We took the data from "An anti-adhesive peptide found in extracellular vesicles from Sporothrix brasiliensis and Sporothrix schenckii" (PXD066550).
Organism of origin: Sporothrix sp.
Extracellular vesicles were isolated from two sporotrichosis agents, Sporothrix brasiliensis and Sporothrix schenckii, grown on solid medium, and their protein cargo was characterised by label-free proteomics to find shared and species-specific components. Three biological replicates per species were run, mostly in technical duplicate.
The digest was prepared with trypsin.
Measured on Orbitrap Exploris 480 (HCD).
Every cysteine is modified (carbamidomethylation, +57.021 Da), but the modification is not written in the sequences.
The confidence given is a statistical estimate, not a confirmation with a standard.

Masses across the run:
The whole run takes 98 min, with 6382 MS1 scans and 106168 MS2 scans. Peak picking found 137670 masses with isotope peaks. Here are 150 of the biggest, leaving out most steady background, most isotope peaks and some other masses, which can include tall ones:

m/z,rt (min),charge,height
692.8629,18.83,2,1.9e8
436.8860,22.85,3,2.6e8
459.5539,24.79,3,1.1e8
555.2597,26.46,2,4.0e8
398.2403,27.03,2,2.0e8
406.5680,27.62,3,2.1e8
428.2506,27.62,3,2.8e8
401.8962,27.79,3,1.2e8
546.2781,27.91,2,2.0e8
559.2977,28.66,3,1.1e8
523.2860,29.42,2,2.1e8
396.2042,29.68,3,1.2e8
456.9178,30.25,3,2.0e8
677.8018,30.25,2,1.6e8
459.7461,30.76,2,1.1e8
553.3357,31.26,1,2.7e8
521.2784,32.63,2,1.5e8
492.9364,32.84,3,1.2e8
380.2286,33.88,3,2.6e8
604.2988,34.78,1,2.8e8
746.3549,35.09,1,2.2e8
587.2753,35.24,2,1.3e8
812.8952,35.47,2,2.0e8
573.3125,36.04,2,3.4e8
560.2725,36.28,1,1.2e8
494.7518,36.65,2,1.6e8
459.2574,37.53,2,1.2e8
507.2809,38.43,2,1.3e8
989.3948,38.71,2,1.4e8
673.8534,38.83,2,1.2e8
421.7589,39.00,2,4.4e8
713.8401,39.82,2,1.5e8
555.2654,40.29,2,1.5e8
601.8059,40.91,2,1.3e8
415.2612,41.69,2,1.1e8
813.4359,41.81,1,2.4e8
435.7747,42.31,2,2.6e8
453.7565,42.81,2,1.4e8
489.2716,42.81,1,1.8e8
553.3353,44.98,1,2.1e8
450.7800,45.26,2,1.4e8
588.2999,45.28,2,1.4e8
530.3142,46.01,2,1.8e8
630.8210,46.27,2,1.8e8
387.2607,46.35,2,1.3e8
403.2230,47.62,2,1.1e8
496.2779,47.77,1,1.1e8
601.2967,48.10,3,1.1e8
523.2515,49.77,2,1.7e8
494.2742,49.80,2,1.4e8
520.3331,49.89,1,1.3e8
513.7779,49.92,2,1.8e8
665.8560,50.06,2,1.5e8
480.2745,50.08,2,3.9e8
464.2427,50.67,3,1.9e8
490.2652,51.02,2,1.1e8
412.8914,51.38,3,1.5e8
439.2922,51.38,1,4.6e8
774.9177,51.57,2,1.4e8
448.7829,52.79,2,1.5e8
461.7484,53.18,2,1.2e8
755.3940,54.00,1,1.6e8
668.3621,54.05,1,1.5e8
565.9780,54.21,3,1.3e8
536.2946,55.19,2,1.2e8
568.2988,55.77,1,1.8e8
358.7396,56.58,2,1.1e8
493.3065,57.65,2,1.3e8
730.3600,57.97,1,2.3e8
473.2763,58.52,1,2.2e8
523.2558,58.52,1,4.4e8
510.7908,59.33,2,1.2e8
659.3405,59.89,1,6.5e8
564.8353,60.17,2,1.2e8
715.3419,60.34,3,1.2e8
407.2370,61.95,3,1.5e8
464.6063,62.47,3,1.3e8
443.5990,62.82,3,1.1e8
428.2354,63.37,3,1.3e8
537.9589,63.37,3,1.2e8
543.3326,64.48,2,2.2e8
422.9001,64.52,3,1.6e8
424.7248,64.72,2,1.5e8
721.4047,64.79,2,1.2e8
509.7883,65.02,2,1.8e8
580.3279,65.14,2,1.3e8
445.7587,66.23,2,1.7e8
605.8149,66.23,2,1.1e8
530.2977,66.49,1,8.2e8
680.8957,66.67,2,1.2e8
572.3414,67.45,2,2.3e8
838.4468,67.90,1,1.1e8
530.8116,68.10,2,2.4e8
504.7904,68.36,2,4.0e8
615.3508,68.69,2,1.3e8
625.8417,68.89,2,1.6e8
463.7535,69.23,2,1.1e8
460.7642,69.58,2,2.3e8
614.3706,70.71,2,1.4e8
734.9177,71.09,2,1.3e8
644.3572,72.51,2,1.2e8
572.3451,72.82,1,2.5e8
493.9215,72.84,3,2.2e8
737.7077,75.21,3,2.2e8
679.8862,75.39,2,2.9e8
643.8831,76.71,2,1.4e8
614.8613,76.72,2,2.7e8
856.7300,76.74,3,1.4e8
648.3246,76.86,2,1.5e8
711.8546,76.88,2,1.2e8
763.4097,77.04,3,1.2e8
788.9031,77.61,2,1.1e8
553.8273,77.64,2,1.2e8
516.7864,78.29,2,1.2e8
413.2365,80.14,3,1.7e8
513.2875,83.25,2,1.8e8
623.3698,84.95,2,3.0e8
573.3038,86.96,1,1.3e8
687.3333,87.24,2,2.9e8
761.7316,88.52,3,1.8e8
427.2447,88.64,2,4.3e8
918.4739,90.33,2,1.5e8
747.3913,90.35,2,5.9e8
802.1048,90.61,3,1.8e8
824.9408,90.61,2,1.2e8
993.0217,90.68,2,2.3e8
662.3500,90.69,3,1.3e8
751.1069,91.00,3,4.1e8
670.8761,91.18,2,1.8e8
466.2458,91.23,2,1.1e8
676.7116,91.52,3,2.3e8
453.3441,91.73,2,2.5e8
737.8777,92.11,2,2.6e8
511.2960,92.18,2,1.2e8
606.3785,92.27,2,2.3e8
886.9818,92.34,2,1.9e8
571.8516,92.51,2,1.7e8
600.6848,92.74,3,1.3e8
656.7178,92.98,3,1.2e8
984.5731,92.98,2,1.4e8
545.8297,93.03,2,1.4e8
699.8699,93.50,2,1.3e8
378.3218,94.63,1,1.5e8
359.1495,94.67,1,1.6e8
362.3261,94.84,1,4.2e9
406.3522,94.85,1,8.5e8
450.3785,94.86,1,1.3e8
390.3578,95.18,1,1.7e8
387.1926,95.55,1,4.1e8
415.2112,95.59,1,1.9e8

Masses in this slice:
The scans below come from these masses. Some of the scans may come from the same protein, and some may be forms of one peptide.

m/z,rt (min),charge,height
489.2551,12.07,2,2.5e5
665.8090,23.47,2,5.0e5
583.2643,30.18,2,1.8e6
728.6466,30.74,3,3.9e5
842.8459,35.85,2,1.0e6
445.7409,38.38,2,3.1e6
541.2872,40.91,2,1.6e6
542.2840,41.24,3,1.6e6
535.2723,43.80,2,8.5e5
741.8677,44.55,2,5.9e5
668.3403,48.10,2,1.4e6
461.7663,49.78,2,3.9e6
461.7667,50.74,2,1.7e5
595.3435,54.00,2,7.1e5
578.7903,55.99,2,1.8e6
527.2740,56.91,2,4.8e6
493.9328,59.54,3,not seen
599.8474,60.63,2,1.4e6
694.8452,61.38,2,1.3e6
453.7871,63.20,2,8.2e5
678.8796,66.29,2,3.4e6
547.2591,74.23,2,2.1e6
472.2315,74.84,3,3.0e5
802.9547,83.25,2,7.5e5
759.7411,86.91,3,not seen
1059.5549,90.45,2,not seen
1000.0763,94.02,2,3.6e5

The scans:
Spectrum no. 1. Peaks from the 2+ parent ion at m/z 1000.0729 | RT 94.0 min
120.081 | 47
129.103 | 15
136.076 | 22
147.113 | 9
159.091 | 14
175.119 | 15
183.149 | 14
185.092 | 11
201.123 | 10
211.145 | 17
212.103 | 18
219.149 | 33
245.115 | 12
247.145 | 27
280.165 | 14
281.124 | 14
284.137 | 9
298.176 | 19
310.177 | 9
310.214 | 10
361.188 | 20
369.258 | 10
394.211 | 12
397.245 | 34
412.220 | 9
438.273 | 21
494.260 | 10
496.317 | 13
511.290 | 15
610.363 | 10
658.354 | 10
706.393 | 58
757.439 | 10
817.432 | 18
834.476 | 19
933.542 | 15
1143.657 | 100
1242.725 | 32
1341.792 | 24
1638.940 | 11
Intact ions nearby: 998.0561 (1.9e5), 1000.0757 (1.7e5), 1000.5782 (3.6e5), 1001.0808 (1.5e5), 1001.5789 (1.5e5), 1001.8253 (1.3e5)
Proposed peptide: FVNPSLVVPLVQPWIYK
Conf.: 0.99
Protein: DUF221 domain protein (SEPCBS57363_002857, A0ABP0DJY2, Sporothrix epigloea)
Interpreted peaks: 1143.657 [y9] | 706.393 [y5] | 120.081 [imm(F)] | 397.245 [int(PSLV)] | 219.149 [a2] | 1242.725 [y10] | 247.145 [b2] | 1341.792 [y11] | 136.076 [imm(Y)] | 438.273 [int(PLVQ)] | 361.188 [b3] | 298.176 [int(PSL)] | 817.432 [y6-NH3] | 212.103 [int(NP)] | 211.145 [int(PL)] | 129.103 [y1-H2O] | 280.165 [int(PSL-H2O)] | 159.091 [imm(W)] | 183.149 [int(PL-CO)] | 496.317 [int(PSLVV)] | 185.092 [int(PS)] | 658.354 [b6] | 201.123 [int(SL)] | 310.214 [int(VPL)] | 284.137 [int(PW)] | 147.113 [y1] | 412.220 [int(NPSL)] | 310.177 [y2]

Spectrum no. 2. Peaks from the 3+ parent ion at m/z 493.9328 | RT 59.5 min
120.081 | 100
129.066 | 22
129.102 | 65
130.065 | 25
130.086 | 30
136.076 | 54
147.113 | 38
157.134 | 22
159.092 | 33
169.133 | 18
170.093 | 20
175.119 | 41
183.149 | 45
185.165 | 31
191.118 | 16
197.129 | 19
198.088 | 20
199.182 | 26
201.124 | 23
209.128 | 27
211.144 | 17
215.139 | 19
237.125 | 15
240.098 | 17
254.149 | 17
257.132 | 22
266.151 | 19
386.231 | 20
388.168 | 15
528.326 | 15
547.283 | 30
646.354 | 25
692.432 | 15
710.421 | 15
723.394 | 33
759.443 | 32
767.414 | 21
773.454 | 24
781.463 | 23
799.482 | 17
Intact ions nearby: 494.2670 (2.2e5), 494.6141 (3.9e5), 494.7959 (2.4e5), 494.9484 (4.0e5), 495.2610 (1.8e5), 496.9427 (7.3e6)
Proposed peptide: EQEAGALAIEALHK
Conf.: 0.60
Protein: TATA-binding protein-associated factor mot1 (MOT1, A0ABP0BFC1, Sporothrix eucalyptigena), if the peptide is right
Interpreted peaks: 129.102 [y1-H2O] | 147.113 [y1] | 130.086 [y1-NH3] | 781.463 [y7] | 240.098 [b2-H2O] | 710.421 [y6]

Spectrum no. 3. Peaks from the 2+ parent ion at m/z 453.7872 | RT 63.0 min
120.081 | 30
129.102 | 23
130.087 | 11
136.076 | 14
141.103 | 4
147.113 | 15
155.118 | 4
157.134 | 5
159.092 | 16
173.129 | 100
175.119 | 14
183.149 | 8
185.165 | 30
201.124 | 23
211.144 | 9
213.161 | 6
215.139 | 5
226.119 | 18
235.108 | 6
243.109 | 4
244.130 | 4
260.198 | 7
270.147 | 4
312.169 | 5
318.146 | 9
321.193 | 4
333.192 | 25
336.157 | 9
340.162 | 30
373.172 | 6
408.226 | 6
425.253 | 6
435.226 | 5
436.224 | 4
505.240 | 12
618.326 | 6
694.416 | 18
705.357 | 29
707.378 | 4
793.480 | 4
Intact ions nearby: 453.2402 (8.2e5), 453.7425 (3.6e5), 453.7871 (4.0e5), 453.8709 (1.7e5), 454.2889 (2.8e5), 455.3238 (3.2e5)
Proposed peptide: LVTSFVLK
Conf.: 0.70
Protein: ER membrane protein complex subunit 2 (oca3, A0ABP0BJA5, Sporothrix eucalyptigena), if the peptide is right
Interpreted peaks: 185.165 [a2] | 120.081 [imm(F)] | 129.102 [y1-H2O] | 694.416 [y6] | 147.113 [y1] | 130.087 [y1-NH3] | 318.146 [int(TSF-H2O)] | 336.157 [int(TSF)] | 260.198 [y2] | 213.161 [b2] | 435.226 [int(VTSF)] | 793.480 [y7]

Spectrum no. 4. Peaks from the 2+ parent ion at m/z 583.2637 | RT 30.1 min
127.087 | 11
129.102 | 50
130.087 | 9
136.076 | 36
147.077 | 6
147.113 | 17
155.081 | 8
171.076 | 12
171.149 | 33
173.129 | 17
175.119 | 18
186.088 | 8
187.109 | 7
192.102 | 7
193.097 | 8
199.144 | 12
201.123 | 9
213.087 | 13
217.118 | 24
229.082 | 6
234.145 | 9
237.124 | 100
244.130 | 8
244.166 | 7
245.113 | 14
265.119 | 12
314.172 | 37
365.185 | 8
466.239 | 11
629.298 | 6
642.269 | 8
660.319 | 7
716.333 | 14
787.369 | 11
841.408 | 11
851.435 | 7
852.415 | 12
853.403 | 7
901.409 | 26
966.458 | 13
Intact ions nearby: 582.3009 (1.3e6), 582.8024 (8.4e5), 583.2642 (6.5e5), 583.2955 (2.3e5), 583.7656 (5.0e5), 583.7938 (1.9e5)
Proposed peptide: TYNASYTMSK
Conf.: 0.99
Protein: DNA topoisomerase I (TOP1, A0ABP0CBK5, Sporothrix eucalyptigena)
Interpreted peaks: 237.124 [a2] | 129.102 [y1-H2O] | 136.076 [imm(Y)] | 901.409 [y8] | 217.118 [y2-NH3] | 147.113 [y1] | 716.333 [y6] | 265.119 [b2] | 466.239 [y4] | 787.369 [y7] | 130.087 [y1-NH3] | 234.145 [y2] | 186.088 [int(NA)] | 365.185 [y3] | 629.298 [y5]

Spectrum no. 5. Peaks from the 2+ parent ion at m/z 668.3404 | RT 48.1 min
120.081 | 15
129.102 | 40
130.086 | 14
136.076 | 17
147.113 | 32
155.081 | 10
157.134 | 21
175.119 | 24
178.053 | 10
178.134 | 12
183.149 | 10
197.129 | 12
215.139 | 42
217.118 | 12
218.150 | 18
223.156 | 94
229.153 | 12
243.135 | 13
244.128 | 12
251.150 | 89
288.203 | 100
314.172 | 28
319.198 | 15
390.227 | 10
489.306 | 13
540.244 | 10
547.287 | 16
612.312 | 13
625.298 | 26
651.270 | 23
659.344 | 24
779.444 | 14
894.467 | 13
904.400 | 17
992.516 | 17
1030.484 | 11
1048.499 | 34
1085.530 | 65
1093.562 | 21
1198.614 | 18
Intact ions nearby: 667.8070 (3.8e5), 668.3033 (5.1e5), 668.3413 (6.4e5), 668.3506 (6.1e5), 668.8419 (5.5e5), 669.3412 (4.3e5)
Proposed peptide: HLSSYMQGLTAK
Conf.: 0.99
Protein: DNA topoisomerase I (TOP1, A0ABP0CBK5, Sporothrix eucalyptigena)
Interpreted peaks: 223.156 [a2] | 251.150 [b2] | 1085.530 [y10] | 215.139 [int(LT)] | 129.102 [y1-H2O] | 147.113 [y1] | 1198.614 [y11] | 218.150 [y2] | 136.076 [imm(Y)] | 904.400 [b8] | 319.198 [y3] | 130.086 [y1-NH3] | 489.306 [y5] | 197.129 [int(LT-H2O)]

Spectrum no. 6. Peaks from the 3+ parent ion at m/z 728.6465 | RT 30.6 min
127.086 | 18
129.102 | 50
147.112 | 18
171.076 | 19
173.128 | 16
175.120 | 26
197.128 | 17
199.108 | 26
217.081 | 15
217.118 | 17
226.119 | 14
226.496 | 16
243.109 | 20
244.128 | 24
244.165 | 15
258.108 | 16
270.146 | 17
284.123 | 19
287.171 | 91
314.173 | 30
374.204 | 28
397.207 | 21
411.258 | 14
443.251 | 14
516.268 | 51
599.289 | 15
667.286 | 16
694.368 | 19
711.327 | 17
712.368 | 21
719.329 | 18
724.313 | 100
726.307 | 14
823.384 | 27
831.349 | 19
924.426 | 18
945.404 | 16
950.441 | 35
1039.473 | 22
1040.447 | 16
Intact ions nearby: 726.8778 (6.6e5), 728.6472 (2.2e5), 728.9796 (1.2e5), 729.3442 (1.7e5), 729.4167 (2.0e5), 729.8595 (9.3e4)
Proposed peptide: AGNEKDTDNEADTVGCCSLK
Conf.: 0.90
Protein: DNA topoisomerase I (TOP1, A0ABP0CBK5, Sporothrix eucalyptigena)
Interpreted peaks: 724.313 [y6] | 129.102 [y1-H2O] | 823.384 [y7] | 1039.473 [y9] | 243.109 [b3] | 831.349 [b8] | 147.112 [y1] | 924.426 [y8] | 945.404 [b9] | 667.286 [y5] | 726.307 [y13-NH3++]

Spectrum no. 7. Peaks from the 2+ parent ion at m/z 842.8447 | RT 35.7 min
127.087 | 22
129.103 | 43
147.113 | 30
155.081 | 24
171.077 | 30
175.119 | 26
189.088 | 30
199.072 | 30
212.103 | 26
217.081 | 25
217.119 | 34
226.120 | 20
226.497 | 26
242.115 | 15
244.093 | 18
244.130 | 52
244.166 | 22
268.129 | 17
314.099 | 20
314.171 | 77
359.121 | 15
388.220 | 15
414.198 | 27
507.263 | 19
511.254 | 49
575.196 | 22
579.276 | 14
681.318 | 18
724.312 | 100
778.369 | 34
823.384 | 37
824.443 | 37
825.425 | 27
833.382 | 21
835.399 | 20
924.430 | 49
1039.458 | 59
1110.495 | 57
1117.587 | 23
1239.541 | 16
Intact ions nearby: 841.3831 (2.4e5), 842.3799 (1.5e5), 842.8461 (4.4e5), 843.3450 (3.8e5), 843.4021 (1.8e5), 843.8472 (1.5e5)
Against scan 6, this peptide measures about 499.24 Da lighter. The peaks in common include that scan's y1, y6, y7, y8 and y9.
Proposed peptide: DTDNEADTVGCCSLK
Conf.: 0.99
Protein: DNA topoisomerase I (TOP1, A0ABP0CBK5, Sporothrix eucalyptigena)
Interpreted peaks: 724.312 [y6] | 1039.458 [y9] | 1110.495 [y10] | 924.430 [y8] | 129.103 [y1-H2O] | 823.384 [y7] | 147.113 [y1] | 199.072 [b2-H2O] | 189.088 [a2] | 217.081 [b2] | 575.196 [b5] | 314.099 [b3-H2O] | 507.263 [y4] | 1239.541 [y11] | 359.121 [int(DNE)]

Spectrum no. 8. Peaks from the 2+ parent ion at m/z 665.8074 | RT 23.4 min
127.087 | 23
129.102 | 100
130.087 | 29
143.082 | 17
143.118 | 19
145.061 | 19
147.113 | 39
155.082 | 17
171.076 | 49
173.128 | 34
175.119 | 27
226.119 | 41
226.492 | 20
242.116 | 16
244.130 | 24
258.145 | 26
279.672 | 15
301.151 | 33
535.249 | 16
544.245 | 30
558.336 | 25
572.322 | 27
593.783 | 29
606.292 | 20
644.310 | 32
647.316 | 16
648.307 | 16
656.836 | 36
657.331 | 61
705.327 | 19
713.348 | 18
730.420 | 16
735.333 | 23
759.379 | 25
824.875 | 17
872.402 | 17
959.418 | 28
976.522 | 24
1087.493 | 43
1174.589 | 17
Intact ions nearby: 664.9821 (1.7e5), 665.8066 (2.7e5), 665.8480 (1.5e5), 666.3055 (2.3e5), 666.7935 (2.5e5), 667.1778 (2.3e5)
Proposed peptide: [+43.0058]-TVGASHEAQMEK
Conf.: 0.90
Protein: DNA topoisomerase I (TOP1, A0ABP0CBK5, Sporothrix eucalyptigena)
Interpreted peaks: 129.102 [y1-H2O] | 1087.493 [y10] | 226.119 [b2-H2O] | 147.113 [y1] | 301.151 [b3] | 544.245 [y10++] | 130.087 [y1-NH3] | 593.783 [y11++] | 959.418 [y8] | 258.145 [y2-H2O] | 244.130 [b2] | 735.333 [y6] | 606.292 [y5] | 145.061 [b1] | 872.402 [y7] | 535.249 [y4]

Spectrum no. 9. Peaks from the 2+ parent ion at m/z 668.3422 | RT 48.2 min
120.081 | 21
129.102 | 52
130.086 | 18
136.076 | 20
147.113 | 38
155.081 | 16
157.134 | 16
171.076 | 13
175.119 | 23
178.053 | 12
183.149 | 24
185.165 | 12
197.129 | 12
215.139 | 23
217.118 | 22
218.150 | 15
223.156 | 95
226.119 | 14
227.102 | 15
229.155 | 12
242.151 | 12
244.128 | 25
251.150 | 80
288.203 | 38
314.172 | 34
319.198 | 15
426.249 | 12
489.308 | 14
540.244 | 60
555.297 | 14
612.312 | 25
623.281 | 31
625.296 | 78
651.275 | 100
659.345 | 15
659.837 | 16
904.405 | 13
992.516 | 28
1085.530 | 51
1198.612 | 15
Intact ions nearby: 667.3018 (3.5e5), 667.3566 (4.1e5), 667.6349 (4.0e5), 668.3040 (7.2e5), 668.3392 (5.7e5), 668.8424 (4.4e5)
Same precursor as scan 5 and at about the same time. Recurring here: that scan's b2, b8, y1, y2, y3, y5, y10 and y11.
Proposed peptide: HLSSYMQGLTAK
Conf.: 0.99
Protein: DNA topoisomerase I (TOP1, A0ABP0CBK5, Sporothrix eucalyptigena)
Interpreted peaks: 223.156 [a2] | 251.150 [b2] | 129.102 [y1-H2O] | 1085.530 [y10] | 147.113 [y1] | 136.076 [imm(Y)] | 130.086 [y1-NH3] | 218.150 [y2] | 1198.612 [y11] | 319.198 [y3] | 489.308 [y5] | 904.405 [b8]

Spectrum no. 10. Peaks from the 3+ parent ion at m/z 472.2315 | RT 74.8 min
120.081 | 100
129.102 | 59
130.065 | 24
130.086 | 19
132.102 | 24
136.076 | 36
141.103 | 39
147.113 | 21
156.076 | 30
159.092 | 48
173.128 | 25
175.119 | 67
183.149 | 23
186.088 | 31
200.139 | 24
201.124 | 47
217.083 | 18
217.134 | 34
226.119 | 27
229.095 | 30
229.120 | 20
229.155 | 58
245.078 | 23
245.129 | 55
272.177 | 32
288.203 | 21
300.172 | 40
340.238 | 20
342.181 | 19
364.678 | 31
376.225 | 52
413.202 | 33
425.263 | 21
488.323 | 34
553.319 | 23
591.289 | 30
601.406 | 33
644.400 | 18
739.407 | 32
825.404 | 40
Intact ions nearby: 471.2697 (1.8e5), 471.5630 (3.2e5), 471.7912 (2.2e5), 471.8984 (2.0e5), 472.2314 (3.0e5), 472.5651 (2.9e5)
Proposed peptide: VDLFDPHWETR
Conf.: 0.70
Protein: TATA-binding protein-associated factor mot1 (MOT1, A0ABP0BFC1, Sporothrix eucalyptigena), if the peptide is right
Interpreted peaks: 120.081 [imm(F)] | 175.119 [y1] | 159.092 [imm(W)] | 825.404 [y6] | 413.202 [y6++] | 364.678 [y5++] | 591.289 [y4]

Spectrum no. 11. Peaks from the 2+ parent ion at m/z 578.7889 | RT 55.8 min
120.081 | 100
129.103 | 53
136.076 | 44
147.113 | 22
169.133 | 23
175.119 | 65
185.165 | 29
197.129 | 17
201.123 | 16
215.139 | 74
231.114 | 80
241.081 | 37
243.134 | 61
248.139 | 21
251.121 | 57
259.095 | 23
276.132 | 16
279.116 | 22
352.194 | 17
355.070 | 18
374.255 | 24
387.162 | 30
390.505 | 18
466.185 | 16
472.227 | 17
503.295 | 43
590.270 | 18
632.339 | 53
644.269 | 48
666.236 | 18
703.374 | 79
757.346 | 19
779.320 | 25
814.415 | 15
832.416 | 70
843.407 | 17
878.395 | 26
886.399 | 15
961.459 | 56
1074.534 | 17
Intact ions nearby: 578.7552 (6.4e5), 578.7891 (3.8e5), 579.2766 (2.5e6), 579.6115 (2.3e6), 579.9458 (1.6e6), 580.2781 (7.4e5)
Proposed peptide: LEAPYLYCK
Conf.: 0.90
Protein: DNA topoisomerase I (TOP1, A0ABP0CBK5, Sporothrix eucalyptigena)
Interpreted peaks: 215.139 [a2] | 832.416 [b7-H2O] | 243.134 [b2] | 129.103 [y1-H2O] | 136.076 [imm(Y)] | 147.113 [y1] | 843.407 [y6]

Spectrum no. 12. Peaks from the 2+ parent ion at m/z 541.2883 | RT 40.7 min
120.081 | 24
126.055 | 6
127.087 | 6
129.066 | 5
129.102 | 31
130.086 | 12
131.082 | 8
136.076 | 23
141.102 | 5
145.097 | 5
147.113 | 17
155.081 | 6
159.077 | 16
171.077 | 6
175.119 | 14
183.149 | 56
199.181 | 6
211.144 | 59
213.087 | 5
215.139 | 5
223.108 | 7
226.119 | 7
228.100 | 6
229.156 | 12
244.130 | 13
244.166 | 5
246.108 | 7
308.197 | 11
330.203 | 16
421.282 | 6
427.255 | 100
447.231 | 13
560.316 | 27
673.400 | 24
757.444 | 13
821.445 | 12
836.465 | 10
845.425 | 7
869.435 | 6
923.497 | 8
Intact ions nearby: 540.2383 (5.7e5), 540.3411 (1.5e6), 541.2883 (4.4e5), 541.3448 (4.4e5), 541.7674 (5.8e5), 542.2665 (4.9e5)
Proposed peptide: TGSYLLNASR
Conf.: 0.99
Protein: phosphoglycerate dehydrogenase (SER33, A0ABP0AYF1, Sporothrix eucalyptigena)
Interpreted peaks: 560.316 [y5] | 673.400 [y6] | 136.076 [imm(Y)] | 159.077 [b2] | 175.119 [y1] | 447.231 [y4] | 836.465 [y7] | 923.497 [y8] | 131.082 [a2] | 246.108 [b3] | 228.100 [b3-H2O]

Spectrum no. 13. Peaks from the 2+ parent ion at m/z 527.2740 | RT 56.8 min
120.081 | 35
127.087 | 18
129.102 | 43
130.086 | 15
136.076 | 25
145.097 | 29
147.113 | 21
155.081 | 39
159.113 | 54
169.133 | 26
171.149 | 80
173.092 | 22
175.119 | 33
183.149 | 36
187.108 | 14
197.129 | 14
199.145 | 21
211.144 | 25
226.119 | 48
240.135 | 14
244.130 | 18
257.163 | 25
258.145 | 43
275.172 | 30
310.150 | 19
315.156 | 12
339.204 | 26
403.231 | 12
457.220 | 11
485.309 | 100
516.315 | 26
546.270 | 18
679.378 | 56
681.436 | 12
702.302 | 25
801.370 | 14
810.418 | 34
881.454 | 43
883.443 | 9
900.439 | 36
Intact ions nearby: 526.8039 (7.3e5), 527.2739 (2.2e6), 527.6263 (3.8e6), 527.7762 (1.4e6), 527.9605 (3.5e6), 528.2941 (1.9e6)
Proposed peptide: ATAMYLIDR
Conf.: 0.99
Protein: DNA topoisomerase I (TOP1, A0ABP0CBK5, Sporothrix eucalyptigena)
Interpreted peaks: 679.378 [y5] | 226.119 [b3-H2O] | 881.454 [y7] | 155.081 [b2-H2O] | 810.418 [y6] | 175.119 [y1] | 145.097 [a2] | 516.315 [y4] | 136.076 [imm(Y)] | 173.092 [b2] | 244.130 [b3] | 403.231 [y3]

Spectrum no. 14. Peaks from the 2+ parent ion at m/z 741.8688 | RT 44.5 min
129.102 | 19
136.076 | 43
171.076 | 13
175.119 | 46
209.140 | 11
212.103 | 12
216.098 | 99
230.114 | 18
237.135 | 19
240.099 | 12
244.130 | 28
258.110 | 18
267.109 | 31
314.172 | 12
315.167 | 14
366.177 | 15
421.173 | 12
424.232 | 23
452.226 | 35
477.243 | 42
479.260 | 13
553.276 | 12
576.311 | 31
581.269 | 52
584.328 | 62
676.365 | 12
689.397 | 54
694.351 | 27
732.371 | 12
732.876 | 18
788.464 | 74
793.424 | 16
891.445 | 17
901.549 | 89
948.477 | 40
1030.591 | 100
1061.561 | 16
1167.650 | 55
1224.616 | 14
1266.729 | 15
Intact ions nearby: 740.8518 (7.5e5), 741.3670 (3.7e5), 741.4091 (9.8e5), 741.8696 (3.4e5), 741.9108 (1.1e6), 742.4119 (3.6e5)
Proposed peptide: QEYLGSQATITDR via the M+1 peak
Conf.: 0.99
Protein: DUF221 domain protein (SEPCBS57363_002857, A0ABP0DJY2, Sporothrix epigloea)
Interpreted peaks: 175.119 [y1] | 136.076 [imm(Y)] | 948.477 [y9] | 230.114 [a2] | 258.110 [b2] | 1061.561 [y10] | 1224.616 [y11] | 240.099 [b2-H2O] | 676.365 [y6] | 421.173 [b3]

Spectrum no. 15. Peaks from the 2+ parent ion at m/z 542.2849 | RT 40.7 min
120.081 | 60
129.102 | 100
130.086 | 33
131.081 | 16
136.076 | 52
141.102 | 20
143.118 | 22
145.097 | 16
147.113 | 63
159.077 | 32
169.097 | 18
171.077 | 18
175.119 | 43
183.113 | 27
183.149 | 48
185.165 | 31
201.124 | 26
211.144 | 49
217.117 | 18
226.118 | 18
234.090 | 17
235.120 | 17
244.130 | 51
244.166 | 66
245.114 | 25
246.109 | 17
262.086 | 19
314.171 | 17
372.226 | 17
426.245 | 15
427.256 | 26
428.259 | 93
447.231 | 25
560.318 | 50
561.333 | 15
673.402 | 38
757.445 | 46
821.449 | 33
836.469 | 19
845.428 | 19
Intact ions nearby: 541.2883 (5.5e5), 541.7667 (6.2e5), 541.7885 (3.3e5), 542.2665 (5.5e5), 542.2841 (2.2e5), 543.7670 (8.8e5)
Proposed peptide: TGSYLLNASR via the M+2 peak
Conf.: 0.90
Protein: phosphoglycerate dehydrogenase (SER33, A0ABP0AYF1, Sporothrix eucalyptigena)
Interpreted peaks: 136.076 [imm(Y)] | 560.318 [y5] | 175.119 [y1] | 673.402 [y6] | 159.077 [b2] | 447.231 [y4] | 836.469 [y7] | 246.109 [b3] | 131.081 [a2]

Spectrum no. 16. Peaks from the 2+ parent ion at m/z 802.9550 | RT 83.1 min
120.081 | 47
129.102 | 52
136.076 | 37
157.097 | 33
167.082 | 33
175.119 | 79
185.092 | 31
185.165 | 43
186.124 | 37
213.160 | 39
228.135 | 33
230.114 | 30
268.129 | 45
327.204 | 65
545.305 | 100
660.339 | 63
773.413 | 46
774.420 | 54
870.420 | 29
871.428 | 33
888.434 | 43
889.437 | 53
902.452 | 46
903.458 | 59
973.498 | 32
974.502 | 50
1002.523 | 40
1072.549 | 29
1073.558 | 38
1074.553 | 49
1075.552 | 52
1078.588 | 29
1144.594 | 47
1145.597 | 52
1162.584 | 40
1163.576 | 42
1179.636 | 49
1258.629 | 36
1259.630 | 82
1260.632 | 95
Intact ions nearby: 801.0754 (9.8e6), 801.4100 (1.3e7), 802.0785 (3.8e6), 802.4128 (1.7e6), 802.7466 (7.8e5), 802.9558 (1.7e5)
Proposed peptide: VLNVTTAFVQSQLGK
Conf.: 0.90
Protein: Uncharacterized protein (SEPCBS119000_004061, A0ABP0DQ22, Sporothrix epigloea)
Interpreted peaks: 327.204 [b3] | 129.102 [y1-H2O] | 1179.636 [y11] | 120.081 [imm(F)] | 185.165 [a2] | 213.160 [b2] | 186.124 [y2-H2O] | 1078.588 [y10]

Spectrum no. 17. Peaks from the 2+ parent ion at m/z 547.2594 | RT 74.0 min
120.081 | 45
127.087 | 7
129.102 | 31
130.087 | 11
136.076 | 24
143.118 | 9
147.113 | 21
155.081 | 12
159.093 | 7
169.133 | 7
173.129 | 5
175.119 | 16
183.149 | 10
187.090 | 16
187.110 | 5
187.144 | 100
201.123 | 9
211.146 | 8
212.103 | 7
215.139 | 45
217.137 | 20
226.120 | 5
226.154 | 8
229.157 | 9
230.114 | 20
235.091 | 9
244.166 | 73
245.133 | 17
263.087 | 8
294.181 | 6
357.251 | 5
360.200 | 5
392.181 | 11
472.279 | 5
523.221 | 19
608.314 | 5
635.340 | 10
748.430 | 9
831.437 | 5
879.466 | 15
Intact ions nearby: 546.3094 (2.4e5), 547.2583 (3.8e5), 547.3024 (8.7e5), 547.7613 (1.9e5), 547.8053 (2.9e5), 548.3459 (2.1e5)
Proposed peptide: MMMLDIDPK
Conf.: 0.99
Protein: a variant or close relative of DNA topoisomerase I (TOP1, A0ABP0CBK5, Sporothrix eucalyptigena)
Interpreted peaks: 244.166 [y2] | 129.102 [y1-H2O] | 147.113 [y1] | 130.087 [y1-NH3] | 235.091 [a2] | 226.154 [y2-H2O] | 263.087 [b2] | 831.437 [y7] | 472.279 [y4]

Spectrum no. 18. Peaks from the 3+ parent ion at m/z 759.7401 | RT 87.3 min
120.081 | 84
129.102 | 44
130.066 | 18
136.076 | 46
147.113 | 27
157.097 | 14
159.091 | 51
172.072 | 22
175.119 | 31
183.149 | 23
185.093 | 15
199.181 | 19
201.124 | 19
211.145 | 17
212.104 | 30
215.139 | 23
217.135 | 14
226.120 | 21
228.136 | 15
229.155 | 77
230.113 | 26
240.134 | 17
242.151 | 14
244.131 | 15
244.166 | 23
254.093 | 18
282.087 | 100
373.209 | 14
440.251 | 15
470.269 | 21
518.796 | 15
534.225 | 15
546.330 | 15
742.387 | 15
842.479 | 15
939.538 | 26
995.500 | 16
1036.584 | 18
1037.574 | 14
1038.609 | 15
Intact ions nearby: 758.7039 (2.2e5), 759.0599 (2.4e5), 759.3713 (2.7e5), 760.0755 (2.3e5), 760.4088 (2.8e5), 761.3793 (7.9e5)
Proposed peptide: WTTLEHAGVVFPPPYQPLPK
Conf.: 0.90
Protein: DNA topoisomerase I (TOP1, A0ABP0CBK5, Sporothrix eucalyptigena)
Interpreted peaks: 120.081 [imm(F)] | 159.091 [imm(W)] | 136.076 [imm(Y)] | 129.102 [y1-H2O] | 147.113 [y1] | 939.538 [y8] | 244.166 [y2] | 470.269 [y8++] | 1036.584 [y9] | 995.500 [b9] | 518.796 [y9++] | 228.136 [int(AGV)] | 842.479 [y7]

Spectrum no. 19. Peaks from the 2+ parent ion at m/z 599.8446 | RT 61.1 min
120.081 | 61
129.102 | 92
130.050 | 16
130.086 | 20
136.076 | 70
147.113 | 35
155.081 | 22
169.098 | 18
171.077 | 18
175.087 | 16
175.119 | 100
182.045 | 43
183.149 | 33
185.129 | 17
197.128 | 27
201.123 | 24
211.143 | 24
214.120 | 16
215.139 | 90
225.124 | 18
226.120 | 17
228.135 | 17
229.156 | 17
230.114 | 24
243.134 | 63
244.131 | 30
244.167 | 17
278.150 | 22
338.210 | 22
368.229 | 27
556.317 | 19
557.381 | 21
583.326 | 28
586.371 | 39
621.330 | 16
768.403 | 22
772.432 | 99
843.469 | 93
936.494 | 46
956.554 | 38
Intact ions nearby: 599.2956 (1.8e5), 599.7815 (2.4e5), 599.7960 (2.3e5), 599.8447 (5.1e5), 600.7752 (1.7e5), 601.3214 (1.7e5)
Proposed peptide: ELLAGEAAAVVR
Conf.: 0.90
Protein: ER membrane protein complex subunit 2 (oca3, A0ABP0BJA5, Sporothrix eucalyptigena)
Interpreted peaks: 175.119 [y1] | 772.432 [y8] | 843.469 [y9] | 215.139 [a2] | 243.134 [b2] | 586.371 [y6] | 956.554 [y10] | 338.210 [b3-H2O] | 225.124 [b2-H2O] | 214.120 [int(AAA)]

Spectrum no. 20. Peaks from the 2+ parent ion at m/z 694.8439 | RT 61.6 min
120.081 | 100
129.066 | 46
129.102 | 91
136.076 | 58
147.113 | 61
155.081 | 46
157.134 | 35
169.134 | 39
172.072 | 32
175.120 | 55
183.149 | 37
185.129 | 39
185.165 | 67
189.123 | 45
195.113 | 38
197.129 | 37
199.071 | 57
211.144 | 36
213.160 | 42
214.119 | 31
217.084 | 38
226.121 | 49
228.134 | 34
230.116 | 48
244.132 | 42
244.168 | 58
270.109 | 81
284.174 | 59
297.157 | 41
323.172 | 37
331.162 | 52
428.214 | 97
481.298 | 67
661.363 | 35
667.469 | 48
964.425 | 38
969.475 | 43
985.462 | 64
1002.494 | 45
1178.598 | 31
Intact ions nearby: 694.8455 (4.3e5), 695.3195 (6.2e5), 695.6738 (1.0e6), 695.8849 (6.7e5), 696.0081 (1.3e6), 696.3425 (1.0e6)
Proposed peptide: DTAVNQLADWQK
Conf.: 0.90
Protein: TATA-binding protein-associated factor mot1 (MOT1, A0ABP0BFC1, Sporothrix eucalyptigena)
Interpreted peaks: 129.102 [y1-H2O] | 270.109 [b3-H2O] | 985.462 [y8-NH3] | 147.113 [y1] | 199.071 [b2-H2O] | 1002.494 [y8] | 217.084 [b2]

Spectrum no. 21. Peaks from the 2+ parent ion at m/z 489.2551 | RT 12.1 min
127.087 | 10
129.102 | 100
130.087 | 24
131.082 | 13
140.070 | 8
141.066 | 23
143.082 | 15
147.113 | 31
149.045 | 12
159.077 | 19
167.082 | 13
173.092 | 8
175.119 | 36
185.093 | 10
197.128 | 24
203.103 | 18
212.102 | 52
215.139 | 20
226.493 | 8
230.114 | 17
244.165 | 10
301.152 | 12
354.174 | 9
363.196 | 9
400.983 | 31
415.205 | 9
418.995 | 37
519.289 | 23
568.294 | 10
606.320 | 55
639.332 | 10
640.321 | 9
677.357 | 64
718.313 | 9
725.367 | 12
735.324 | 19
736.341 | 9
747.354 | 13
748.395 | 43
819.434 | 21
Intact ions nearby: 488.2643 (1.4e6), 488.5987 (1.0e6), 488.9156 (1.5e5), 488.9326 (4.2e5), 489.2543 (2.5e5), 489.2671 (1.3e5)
Proposed peptide: QTAAATTASR
Conf.: 0.75
Protein: Uncharacterized protein (SEUCBS140593_000654, A0ABP0ARQ5, Sporothrix eucalyptigena), if the peptide is right
Interpreted peaks: 677.357 [y7] | 606.320 [y6] | 212.102 [b2-H2O] | 748.395 [y8] | 175.119 [y1] | 230.114 [b2] | 301.152 [b3] | 354.174 [b4-H2O]

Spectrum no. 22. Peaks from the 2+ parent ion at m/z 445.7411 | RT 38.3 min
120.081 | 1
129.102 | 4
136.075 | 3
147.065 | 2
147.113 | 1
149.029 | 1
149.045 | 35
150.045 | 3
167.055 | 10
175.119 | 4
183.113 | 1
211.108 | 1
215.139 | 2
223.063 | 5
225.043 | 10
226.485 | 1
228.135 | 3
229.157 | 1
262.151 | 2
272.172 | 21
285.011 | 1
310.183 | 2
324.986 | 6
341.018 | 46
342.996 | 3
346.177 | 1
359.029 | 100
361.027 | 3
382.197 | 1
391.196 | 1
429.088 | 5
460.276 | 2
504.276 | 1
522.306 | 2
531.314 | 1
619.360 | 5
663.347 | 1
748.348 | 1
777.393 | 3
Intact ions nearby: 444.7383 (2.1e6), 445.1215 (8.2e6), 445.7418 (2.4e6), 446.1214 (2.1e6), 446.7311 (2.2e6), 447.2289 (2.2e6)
Proposed peptide: INYIDPR
Conf.: 0.90
Protein: DNA topoisomerase I (TOP1, A0ABP0CBK5, Sporothrix eucalyptigena)
Interpreted peaks: 272.172 [y2] | 175.119 [y1] | 136.075 [imm(Y)] | 228.135 [b2] | 777.393 [y6] | 663.347 [y5] | 391.196 [b3] | 211.108 [b2-NH3] | 504.276 [b4]

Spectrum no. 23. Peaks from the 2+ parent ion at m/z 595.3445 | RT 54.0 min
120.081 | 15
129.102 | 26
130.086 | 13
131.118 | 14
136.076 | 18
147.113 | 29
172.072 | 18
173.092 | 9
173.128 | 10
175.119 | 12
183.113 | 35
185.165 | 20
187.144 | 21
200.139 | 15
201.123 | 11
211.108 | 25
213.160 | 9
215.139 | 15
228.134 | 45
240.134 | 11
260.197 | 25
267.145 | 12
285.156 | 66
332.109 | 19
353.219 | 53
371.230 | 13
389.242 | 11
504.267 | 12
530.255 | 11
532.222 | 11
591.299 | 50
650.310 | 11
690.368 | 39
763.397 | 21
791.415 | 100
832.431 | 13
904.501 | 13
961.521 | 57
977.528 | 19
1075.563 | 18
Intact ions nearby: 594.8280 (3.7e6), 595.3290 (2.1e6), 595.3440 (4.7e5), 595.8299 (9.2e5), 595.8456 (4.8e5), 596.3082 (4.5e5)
Proposed peptide: LVTILETGSTR
Conf.: 0.90
Protein: TATA-binding protein-associated factor mot1 (MOT1, A0ABP0BFC1, Sporothrix eucalyptigena)
Interpreted peaks: 763.397 [y7] | 185.165 [a2] | 977.528 [y9] | 175.119 [y1] | 650.310 [y6] | 213.160 [b2]

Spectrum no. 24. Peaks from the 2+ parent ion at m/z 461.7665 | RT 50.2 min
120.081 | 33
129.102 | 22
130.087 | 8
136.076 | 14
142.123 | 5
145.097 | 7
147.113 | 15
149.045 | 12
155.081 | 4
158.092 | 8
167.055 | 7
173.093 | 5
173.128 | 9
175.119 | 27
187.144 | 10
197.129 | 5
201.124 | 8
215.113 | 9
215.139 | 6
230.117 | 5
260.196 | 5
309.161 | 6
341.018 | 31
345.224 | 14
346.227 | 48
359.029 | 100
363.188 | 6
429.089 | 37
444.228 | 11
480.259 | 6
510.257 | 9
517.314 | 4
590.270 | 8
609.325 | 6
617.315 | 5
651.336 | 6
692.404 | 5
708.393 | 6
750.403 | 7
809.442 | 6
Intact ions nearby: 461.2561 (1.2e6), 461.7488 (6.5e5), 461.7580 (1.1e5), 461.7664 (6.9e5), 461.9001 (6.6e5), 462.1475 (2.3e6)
Proposed peptide: LTVVFSEK
Conf.: 0.99
Protein: DNA topoisomerase I (TOP1, A0ABP0CBK5, Sporothrix eucalyptigena)
Interpreted peaks: 120.081 [imm(F)] | 129.102 [y1-H2O] | 147.113 [y1] | 187.144 [a2] | 510.257 [y4] | 130.087 [y1-NH3] | 609.325 [y5] | 708.393 [y6] | 809.442 [y7] | 215.139 [b2] | 363.188 [y3] | 197.129 [b2-H2O]

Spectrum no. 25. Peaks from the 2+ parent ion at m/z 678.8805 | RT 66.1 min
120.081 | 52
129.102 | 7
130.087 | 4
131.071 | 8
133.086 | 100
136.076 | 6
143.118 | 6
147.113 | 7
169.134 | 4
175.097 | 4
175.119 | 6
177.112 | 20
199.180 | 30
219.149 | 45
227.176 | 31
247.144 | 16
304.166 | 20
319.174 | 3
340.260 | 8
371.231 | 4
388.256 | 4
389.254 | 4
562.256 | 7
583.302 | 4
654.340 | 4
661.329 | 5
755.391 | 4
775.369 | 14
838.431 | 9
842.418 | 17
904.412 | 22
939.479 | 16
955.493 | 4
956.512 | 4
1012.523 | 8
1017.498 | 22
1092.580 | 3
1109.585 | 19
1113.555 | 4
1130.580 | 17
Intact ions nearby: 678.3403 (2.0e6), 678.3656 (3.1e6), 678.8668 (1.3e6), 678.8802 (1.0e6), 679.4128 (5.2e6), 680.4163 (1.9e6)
Proposed peptide: ILLLENVNESGR
Conf.: 0.99
Protein: phosphoglycerate dehydrogenase (SER33, A0ABP0AYF1, Sporothrix eucalyptigena)
Interpreted peaks: 227.176 [b2] | 199.180 [a2] | 904.412 [y8] | 1017.498 [y9] | 1130.580 [y10] | 775.369 [y7] | 340.260 [b3] | 562.256 [y5] | 175.119 [y1] | 661.329 [y6] | 1113.555 [y10-NH3] | 319.174 [y3]
Apparently also in the isolation window: AGNTGISTAFFNR [z=2] - 583.302 [y4] | 654.340 [y5] | 842.418 [y7] | 1012.523 [y9]

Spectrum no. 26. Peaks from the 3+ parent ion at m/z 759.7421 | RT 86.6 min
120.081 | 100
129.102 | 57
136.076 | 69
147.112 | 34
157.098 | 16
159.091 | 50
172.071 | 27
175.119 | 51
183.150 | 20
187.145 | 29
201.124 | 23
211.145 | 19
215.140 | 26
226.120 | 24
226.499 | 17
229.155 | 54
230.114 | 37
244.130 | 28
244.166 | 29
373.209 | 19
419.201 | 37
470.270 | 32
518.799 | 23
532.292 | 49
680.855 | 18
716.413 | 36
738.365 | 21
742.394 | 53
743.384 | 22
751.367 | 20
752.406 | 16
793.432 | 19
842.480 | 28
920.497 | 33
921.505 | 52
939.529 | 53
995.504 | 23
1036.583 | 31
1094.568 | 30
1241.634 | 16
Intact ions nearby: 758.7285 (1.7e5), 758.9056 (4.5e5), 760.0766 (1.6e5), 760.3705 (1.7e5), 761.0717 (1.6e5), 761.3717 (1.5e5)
Same precursor as scan 18. The peaks in common include scan 18's b9, y1, y2, y7, y8, y8++, y9 and y9++.
Proposed peptide: WTTLEHAGVVFPPPYQPLPK
Conf.: 0.90
Protein: DNA topoisomerase I (TOP1, A0ABP0CBK5, Sporothrix eucalyptigena)
Interpreted peaks: 120.081 [imm(F)] | 136.076 [imm(Y)] | 129.102 [y1-H2O] | 939.529 [y8] | 159.091 [imm(W)] | 147.112 [y1] | 470.270 [y8++] | 1036.583 [y9] | 1094.568 [b10] | 187.145 [int(TL-CO)] | 244.166 [y2] | 842.480 [y7] | 215.140 [int(TL)] | 226.120 [int(QP)] | 995.504 [b9] | 518.799 [y9++] | 183.150 [int(PL-CO)] | 211.145 [int(PL)] | 1241.634 [b11] | 157.098 [int(GV)]

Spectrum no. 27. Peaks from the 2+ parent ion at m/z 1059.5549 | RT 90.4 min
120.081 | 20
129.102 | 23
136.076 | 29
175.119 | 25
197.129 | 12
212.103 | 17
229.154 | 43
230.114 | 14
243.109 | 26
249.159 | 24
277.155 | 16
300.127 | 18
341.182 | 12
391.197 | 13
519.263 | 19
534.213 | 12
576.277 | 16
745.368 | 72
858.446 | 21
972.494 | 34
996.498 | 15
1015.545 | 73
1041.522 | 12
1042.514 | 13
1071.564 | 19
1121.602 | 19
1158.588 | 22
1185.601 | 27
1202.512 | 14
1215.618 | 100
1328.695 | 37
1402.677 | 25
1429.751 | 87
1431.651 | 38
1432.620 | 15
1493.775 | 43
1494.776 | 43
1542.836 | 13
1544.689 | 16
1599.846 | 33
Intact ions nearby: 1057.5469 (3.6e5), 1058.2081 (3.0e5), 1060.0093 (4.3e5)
Proposed peptide: YINQGITLGSVNLPEVNMR
Conf.: 0.99
Protein: phosphoglycerate dehydrogenase (SER33, A0ABP0AYF1, Sporothrix eucalyptigena)
Interpreted peaks: 1215.618 [y11] | 1429.751 [y13] | 745.368 [y6] | 1328.695 [y12] | 972.494 [y8] | 1599.846 [b15] | 136.076 [imm(Y)] | 243.109 [int(NQ)] | 175.119 [y1] | 249.159 [a2] | 1158.588 [y10] | 858.446 [y7] | 1071.564 [y9] | 519.263 [b4] | 277.155 [b2] | 576.277 [b5] | 391.197 [b3] | 1542.836 [y14]

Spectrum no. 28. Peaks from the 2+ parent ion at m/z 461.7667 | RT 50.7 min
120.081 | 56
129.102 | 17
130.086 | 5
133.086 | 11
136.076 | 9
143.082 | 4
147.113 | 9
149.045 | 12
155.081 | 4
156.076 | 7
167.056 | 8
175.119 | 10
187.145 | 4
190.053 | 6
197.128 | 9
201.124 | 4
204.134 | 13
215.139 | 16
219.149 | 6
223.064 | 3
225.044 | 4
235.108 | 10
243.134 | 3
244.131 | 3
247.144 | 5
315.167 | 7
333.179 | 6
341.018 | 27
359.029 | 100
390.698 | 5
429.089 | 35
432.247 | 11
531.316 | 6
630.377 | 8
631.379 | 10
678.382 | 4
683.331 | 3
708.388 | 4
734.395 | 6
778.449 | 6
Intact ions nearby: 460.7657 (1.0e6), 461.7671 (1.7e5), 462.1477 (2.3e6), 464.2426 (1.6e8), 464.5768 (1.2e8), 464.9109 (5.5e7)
The same precursor as scan 24. Shared peaks include that scan's b2, y1 and y6.
Proposed peptide: LTVVFSEK
Conf.: 0.80
Protein: DNA topoisomerase I (TOP1, A0ABP0CBK5, Sporothrix eucalyptigena), if the peptide is right
Interpreted peaks: 120.081 [imm(F)] | 129.102 [y1-H2O] | 215.139 [b2] | 147.113 [y1] | 197.128 [b2-H2O] | 130.086 [y1-NH3] | 708.388 [y6] | 187.145 [a2]

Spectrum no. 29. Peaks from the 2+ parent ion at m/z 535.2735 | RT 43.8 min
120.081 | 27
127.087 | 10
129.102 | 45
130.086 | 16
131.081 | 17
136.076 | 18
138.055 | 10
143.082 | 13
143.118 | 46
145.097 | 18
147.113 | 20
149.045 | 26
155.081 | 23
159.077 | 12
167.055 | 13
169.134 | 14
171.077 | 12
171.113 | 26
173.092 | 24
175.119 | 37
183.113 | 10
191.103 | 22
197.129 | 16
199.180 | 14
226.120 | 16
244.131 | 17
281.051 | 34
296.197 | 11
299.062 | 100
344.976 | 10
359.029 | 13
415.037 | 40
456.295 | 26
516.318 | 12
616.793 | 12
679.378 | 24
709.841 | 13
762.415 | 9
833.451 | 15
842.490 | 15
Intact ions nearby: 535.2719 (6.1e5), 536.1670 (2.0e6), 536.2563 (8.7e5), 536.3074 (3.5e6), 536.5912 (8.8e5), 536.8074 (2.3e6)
Relative to scan 13, this peptide measures about 16.00 Da heavier. Recurring here: that scan's b2, b3, y1, y4 and y5.
Proposed peptide: ATAM[+15.9949]YLIDR
Conf.: 0.99
Protein: DNA topoisomerase I (TOP1, A0ABP0CBK5, Sporothrix eucalyptigena)
Interpreted peaks: 175.119 [y1] | 173.092 [b2] | 679.378 [y5] | 155.081 [b2-H2O] | 145.097 [a2] | 136.076 [imm(Y)] | 244.131 [b3] | 226.120 [b3-H2O] | 833.451 [y7-CH4SO] | 516.318 [y4] | 762.415 [y6-CH4SO]

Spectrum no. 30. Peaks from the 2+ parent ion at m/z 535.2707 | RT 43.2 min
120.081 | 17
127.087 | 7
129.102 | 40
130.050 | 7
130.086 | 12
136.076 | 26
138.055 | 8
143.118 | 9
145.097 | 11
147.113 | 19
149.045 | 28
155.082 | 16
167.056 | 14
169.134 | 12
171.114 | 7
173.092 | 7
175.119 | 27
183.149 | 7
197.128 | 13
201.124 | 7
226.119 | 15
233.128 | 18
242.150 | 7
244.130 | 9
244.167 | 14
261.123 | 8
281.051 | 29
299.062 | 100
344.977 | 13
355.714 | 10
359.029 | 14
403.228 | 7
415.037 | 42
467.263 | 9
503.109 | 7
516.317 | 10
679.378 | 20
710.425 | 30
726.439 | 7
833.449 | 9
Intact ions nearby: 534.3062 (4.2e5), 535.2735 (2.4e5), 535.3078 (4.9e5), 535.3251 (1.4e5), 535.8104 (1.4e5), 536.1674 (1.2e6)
The same precursor as scan 29. The peaks in common include scan 29's b2, b3, y1, y4 and y5.
Proposed peptide: ATAM[+15.9949]YLIDR
Conf.: 0.99
Protein: DNA topoisomerase I (TOP1, A0ABP0CBK5, Sporothrix eucalyptigena)
Interpreted peaks: 175.119 [y1] | 136.076 [imm(Y)] | 679.378 [y5] | 155.082 [b2-H2O] | 226.119 [b3-H2O] | 145.097 [a2] | 516.317 [y4] | 244.130 [b3] | 833.449 [y7-CH4SO] | 173.092 [b2] | 403.228 [y3]

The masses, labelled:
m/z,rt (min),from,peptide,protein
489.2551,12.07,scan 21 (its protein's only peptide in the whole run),QTAAATTASR (uncertain),"Uncharacterized protein (A0ABP0ARQ5), if the peptide is right (rests on one peptide)"
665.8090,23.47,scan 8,[+43.0058]-TVGASHEAQMEK,TOP1
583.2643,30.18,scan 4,TYNASYTMSK,TOP1
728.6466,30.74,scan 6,AGNEKDTDNEADTVGCCSLK,TOP1
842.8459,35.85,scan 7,DTDNEADTVGCCSLK,TOP1
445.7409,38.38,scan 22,INYIDPR,TOP1
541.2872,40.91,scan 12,TGSYLLNASR,SER33
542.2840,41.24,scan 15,TGSYLLNASR via the M+2 peak,SER33
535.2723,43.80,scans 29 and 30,ATAM[+15.9949]YLIDR,TOP1
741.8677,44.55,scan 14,QEYLGSQATITDR via the M+1 peak,DUF221 domain protein (A0ABP0DJY2)
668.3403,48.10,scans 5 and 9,HLSSYMQGLTAK,TOP1
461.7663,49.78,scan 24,LTVVFSEK,TOP1
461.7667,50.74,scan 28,LTVVFSEK (uncertain),"TOP1, if the peptide is right"
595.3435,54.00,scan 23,LVTILETGSTR,MOT1
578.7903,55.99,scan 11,LEAPYLYCK,TOP1
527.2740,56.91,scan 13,ATAMYLIDR,TOP1
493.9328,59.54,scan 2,EQEAGALAIEALHK (uncertain),"MOT1, if the peptide is right"
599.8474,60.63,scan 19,ELLAGEAAAVVR,oca3
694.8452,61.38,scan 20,DTAVNQLADWQK,MOT1
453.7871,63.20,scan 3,LVTSFVLK (uncertain),"oca3, if the peptide is right"
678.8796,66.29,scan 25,ILLLENVNESGR,SER33
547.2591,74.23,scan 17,MMMLDIDPK,a variant or close relative of TOP1
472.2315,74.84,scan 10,VDLFDPHWETR (uncertain),"MOT1, if the peptide is right"
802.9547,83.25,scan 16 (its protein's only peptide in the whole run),VLNVTTAFVQSQLGK,Uncharacterized protein (A0ABP0DQ22) (rests on one peptide)
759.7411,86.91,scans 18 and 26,WTTLEHAGVVFPPPYQPLPK,TOP1
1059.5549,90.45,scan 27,YINQGITLGSVNLPEVNMR,SER33
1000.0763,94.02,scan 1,FVNPSLVVPLVQPWIYK,DUF221 domain protein (A0ABP0DJY2)

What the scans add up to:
- Scans 1 and 14: 2 peptides of DUF221 domain protein (SEPCBS57363_002857, A0ABP0DJY2, Sporothrix epigloea). These scans cover residues 208-220 and 826-842 of its 939 residues.
- Scans 4, 5, 6, 7, 8, 9, 11, 13, 17, 18, 22, 24, 26, 29 and 30: 11 peptides of DNA topoisomerase I (TOP1, A0ABP0CBK5, Sporothrix eucalyptigena) or of its close relatives. Scan 28 may belong here too.
- Scans 12, 15, 25 and 27: 3 peptides of phosphoglycerate dehydrogenase (SER33, A0ABP0AYF1, Sporothrix eucalyptigena). These scans cover residues 83-94, 300-309 and 392-410 of its 491 residues.
- Scans 20 and 23: 2 peptides of TATA-binding protein-associated factor mot1 (MOT1, A0ABP0BFC1, Sporothrix eucalyptigena). These scans cover residues 8-18 and 22-33 of its 1937 residues. Scans 2 and 10 may belong here too.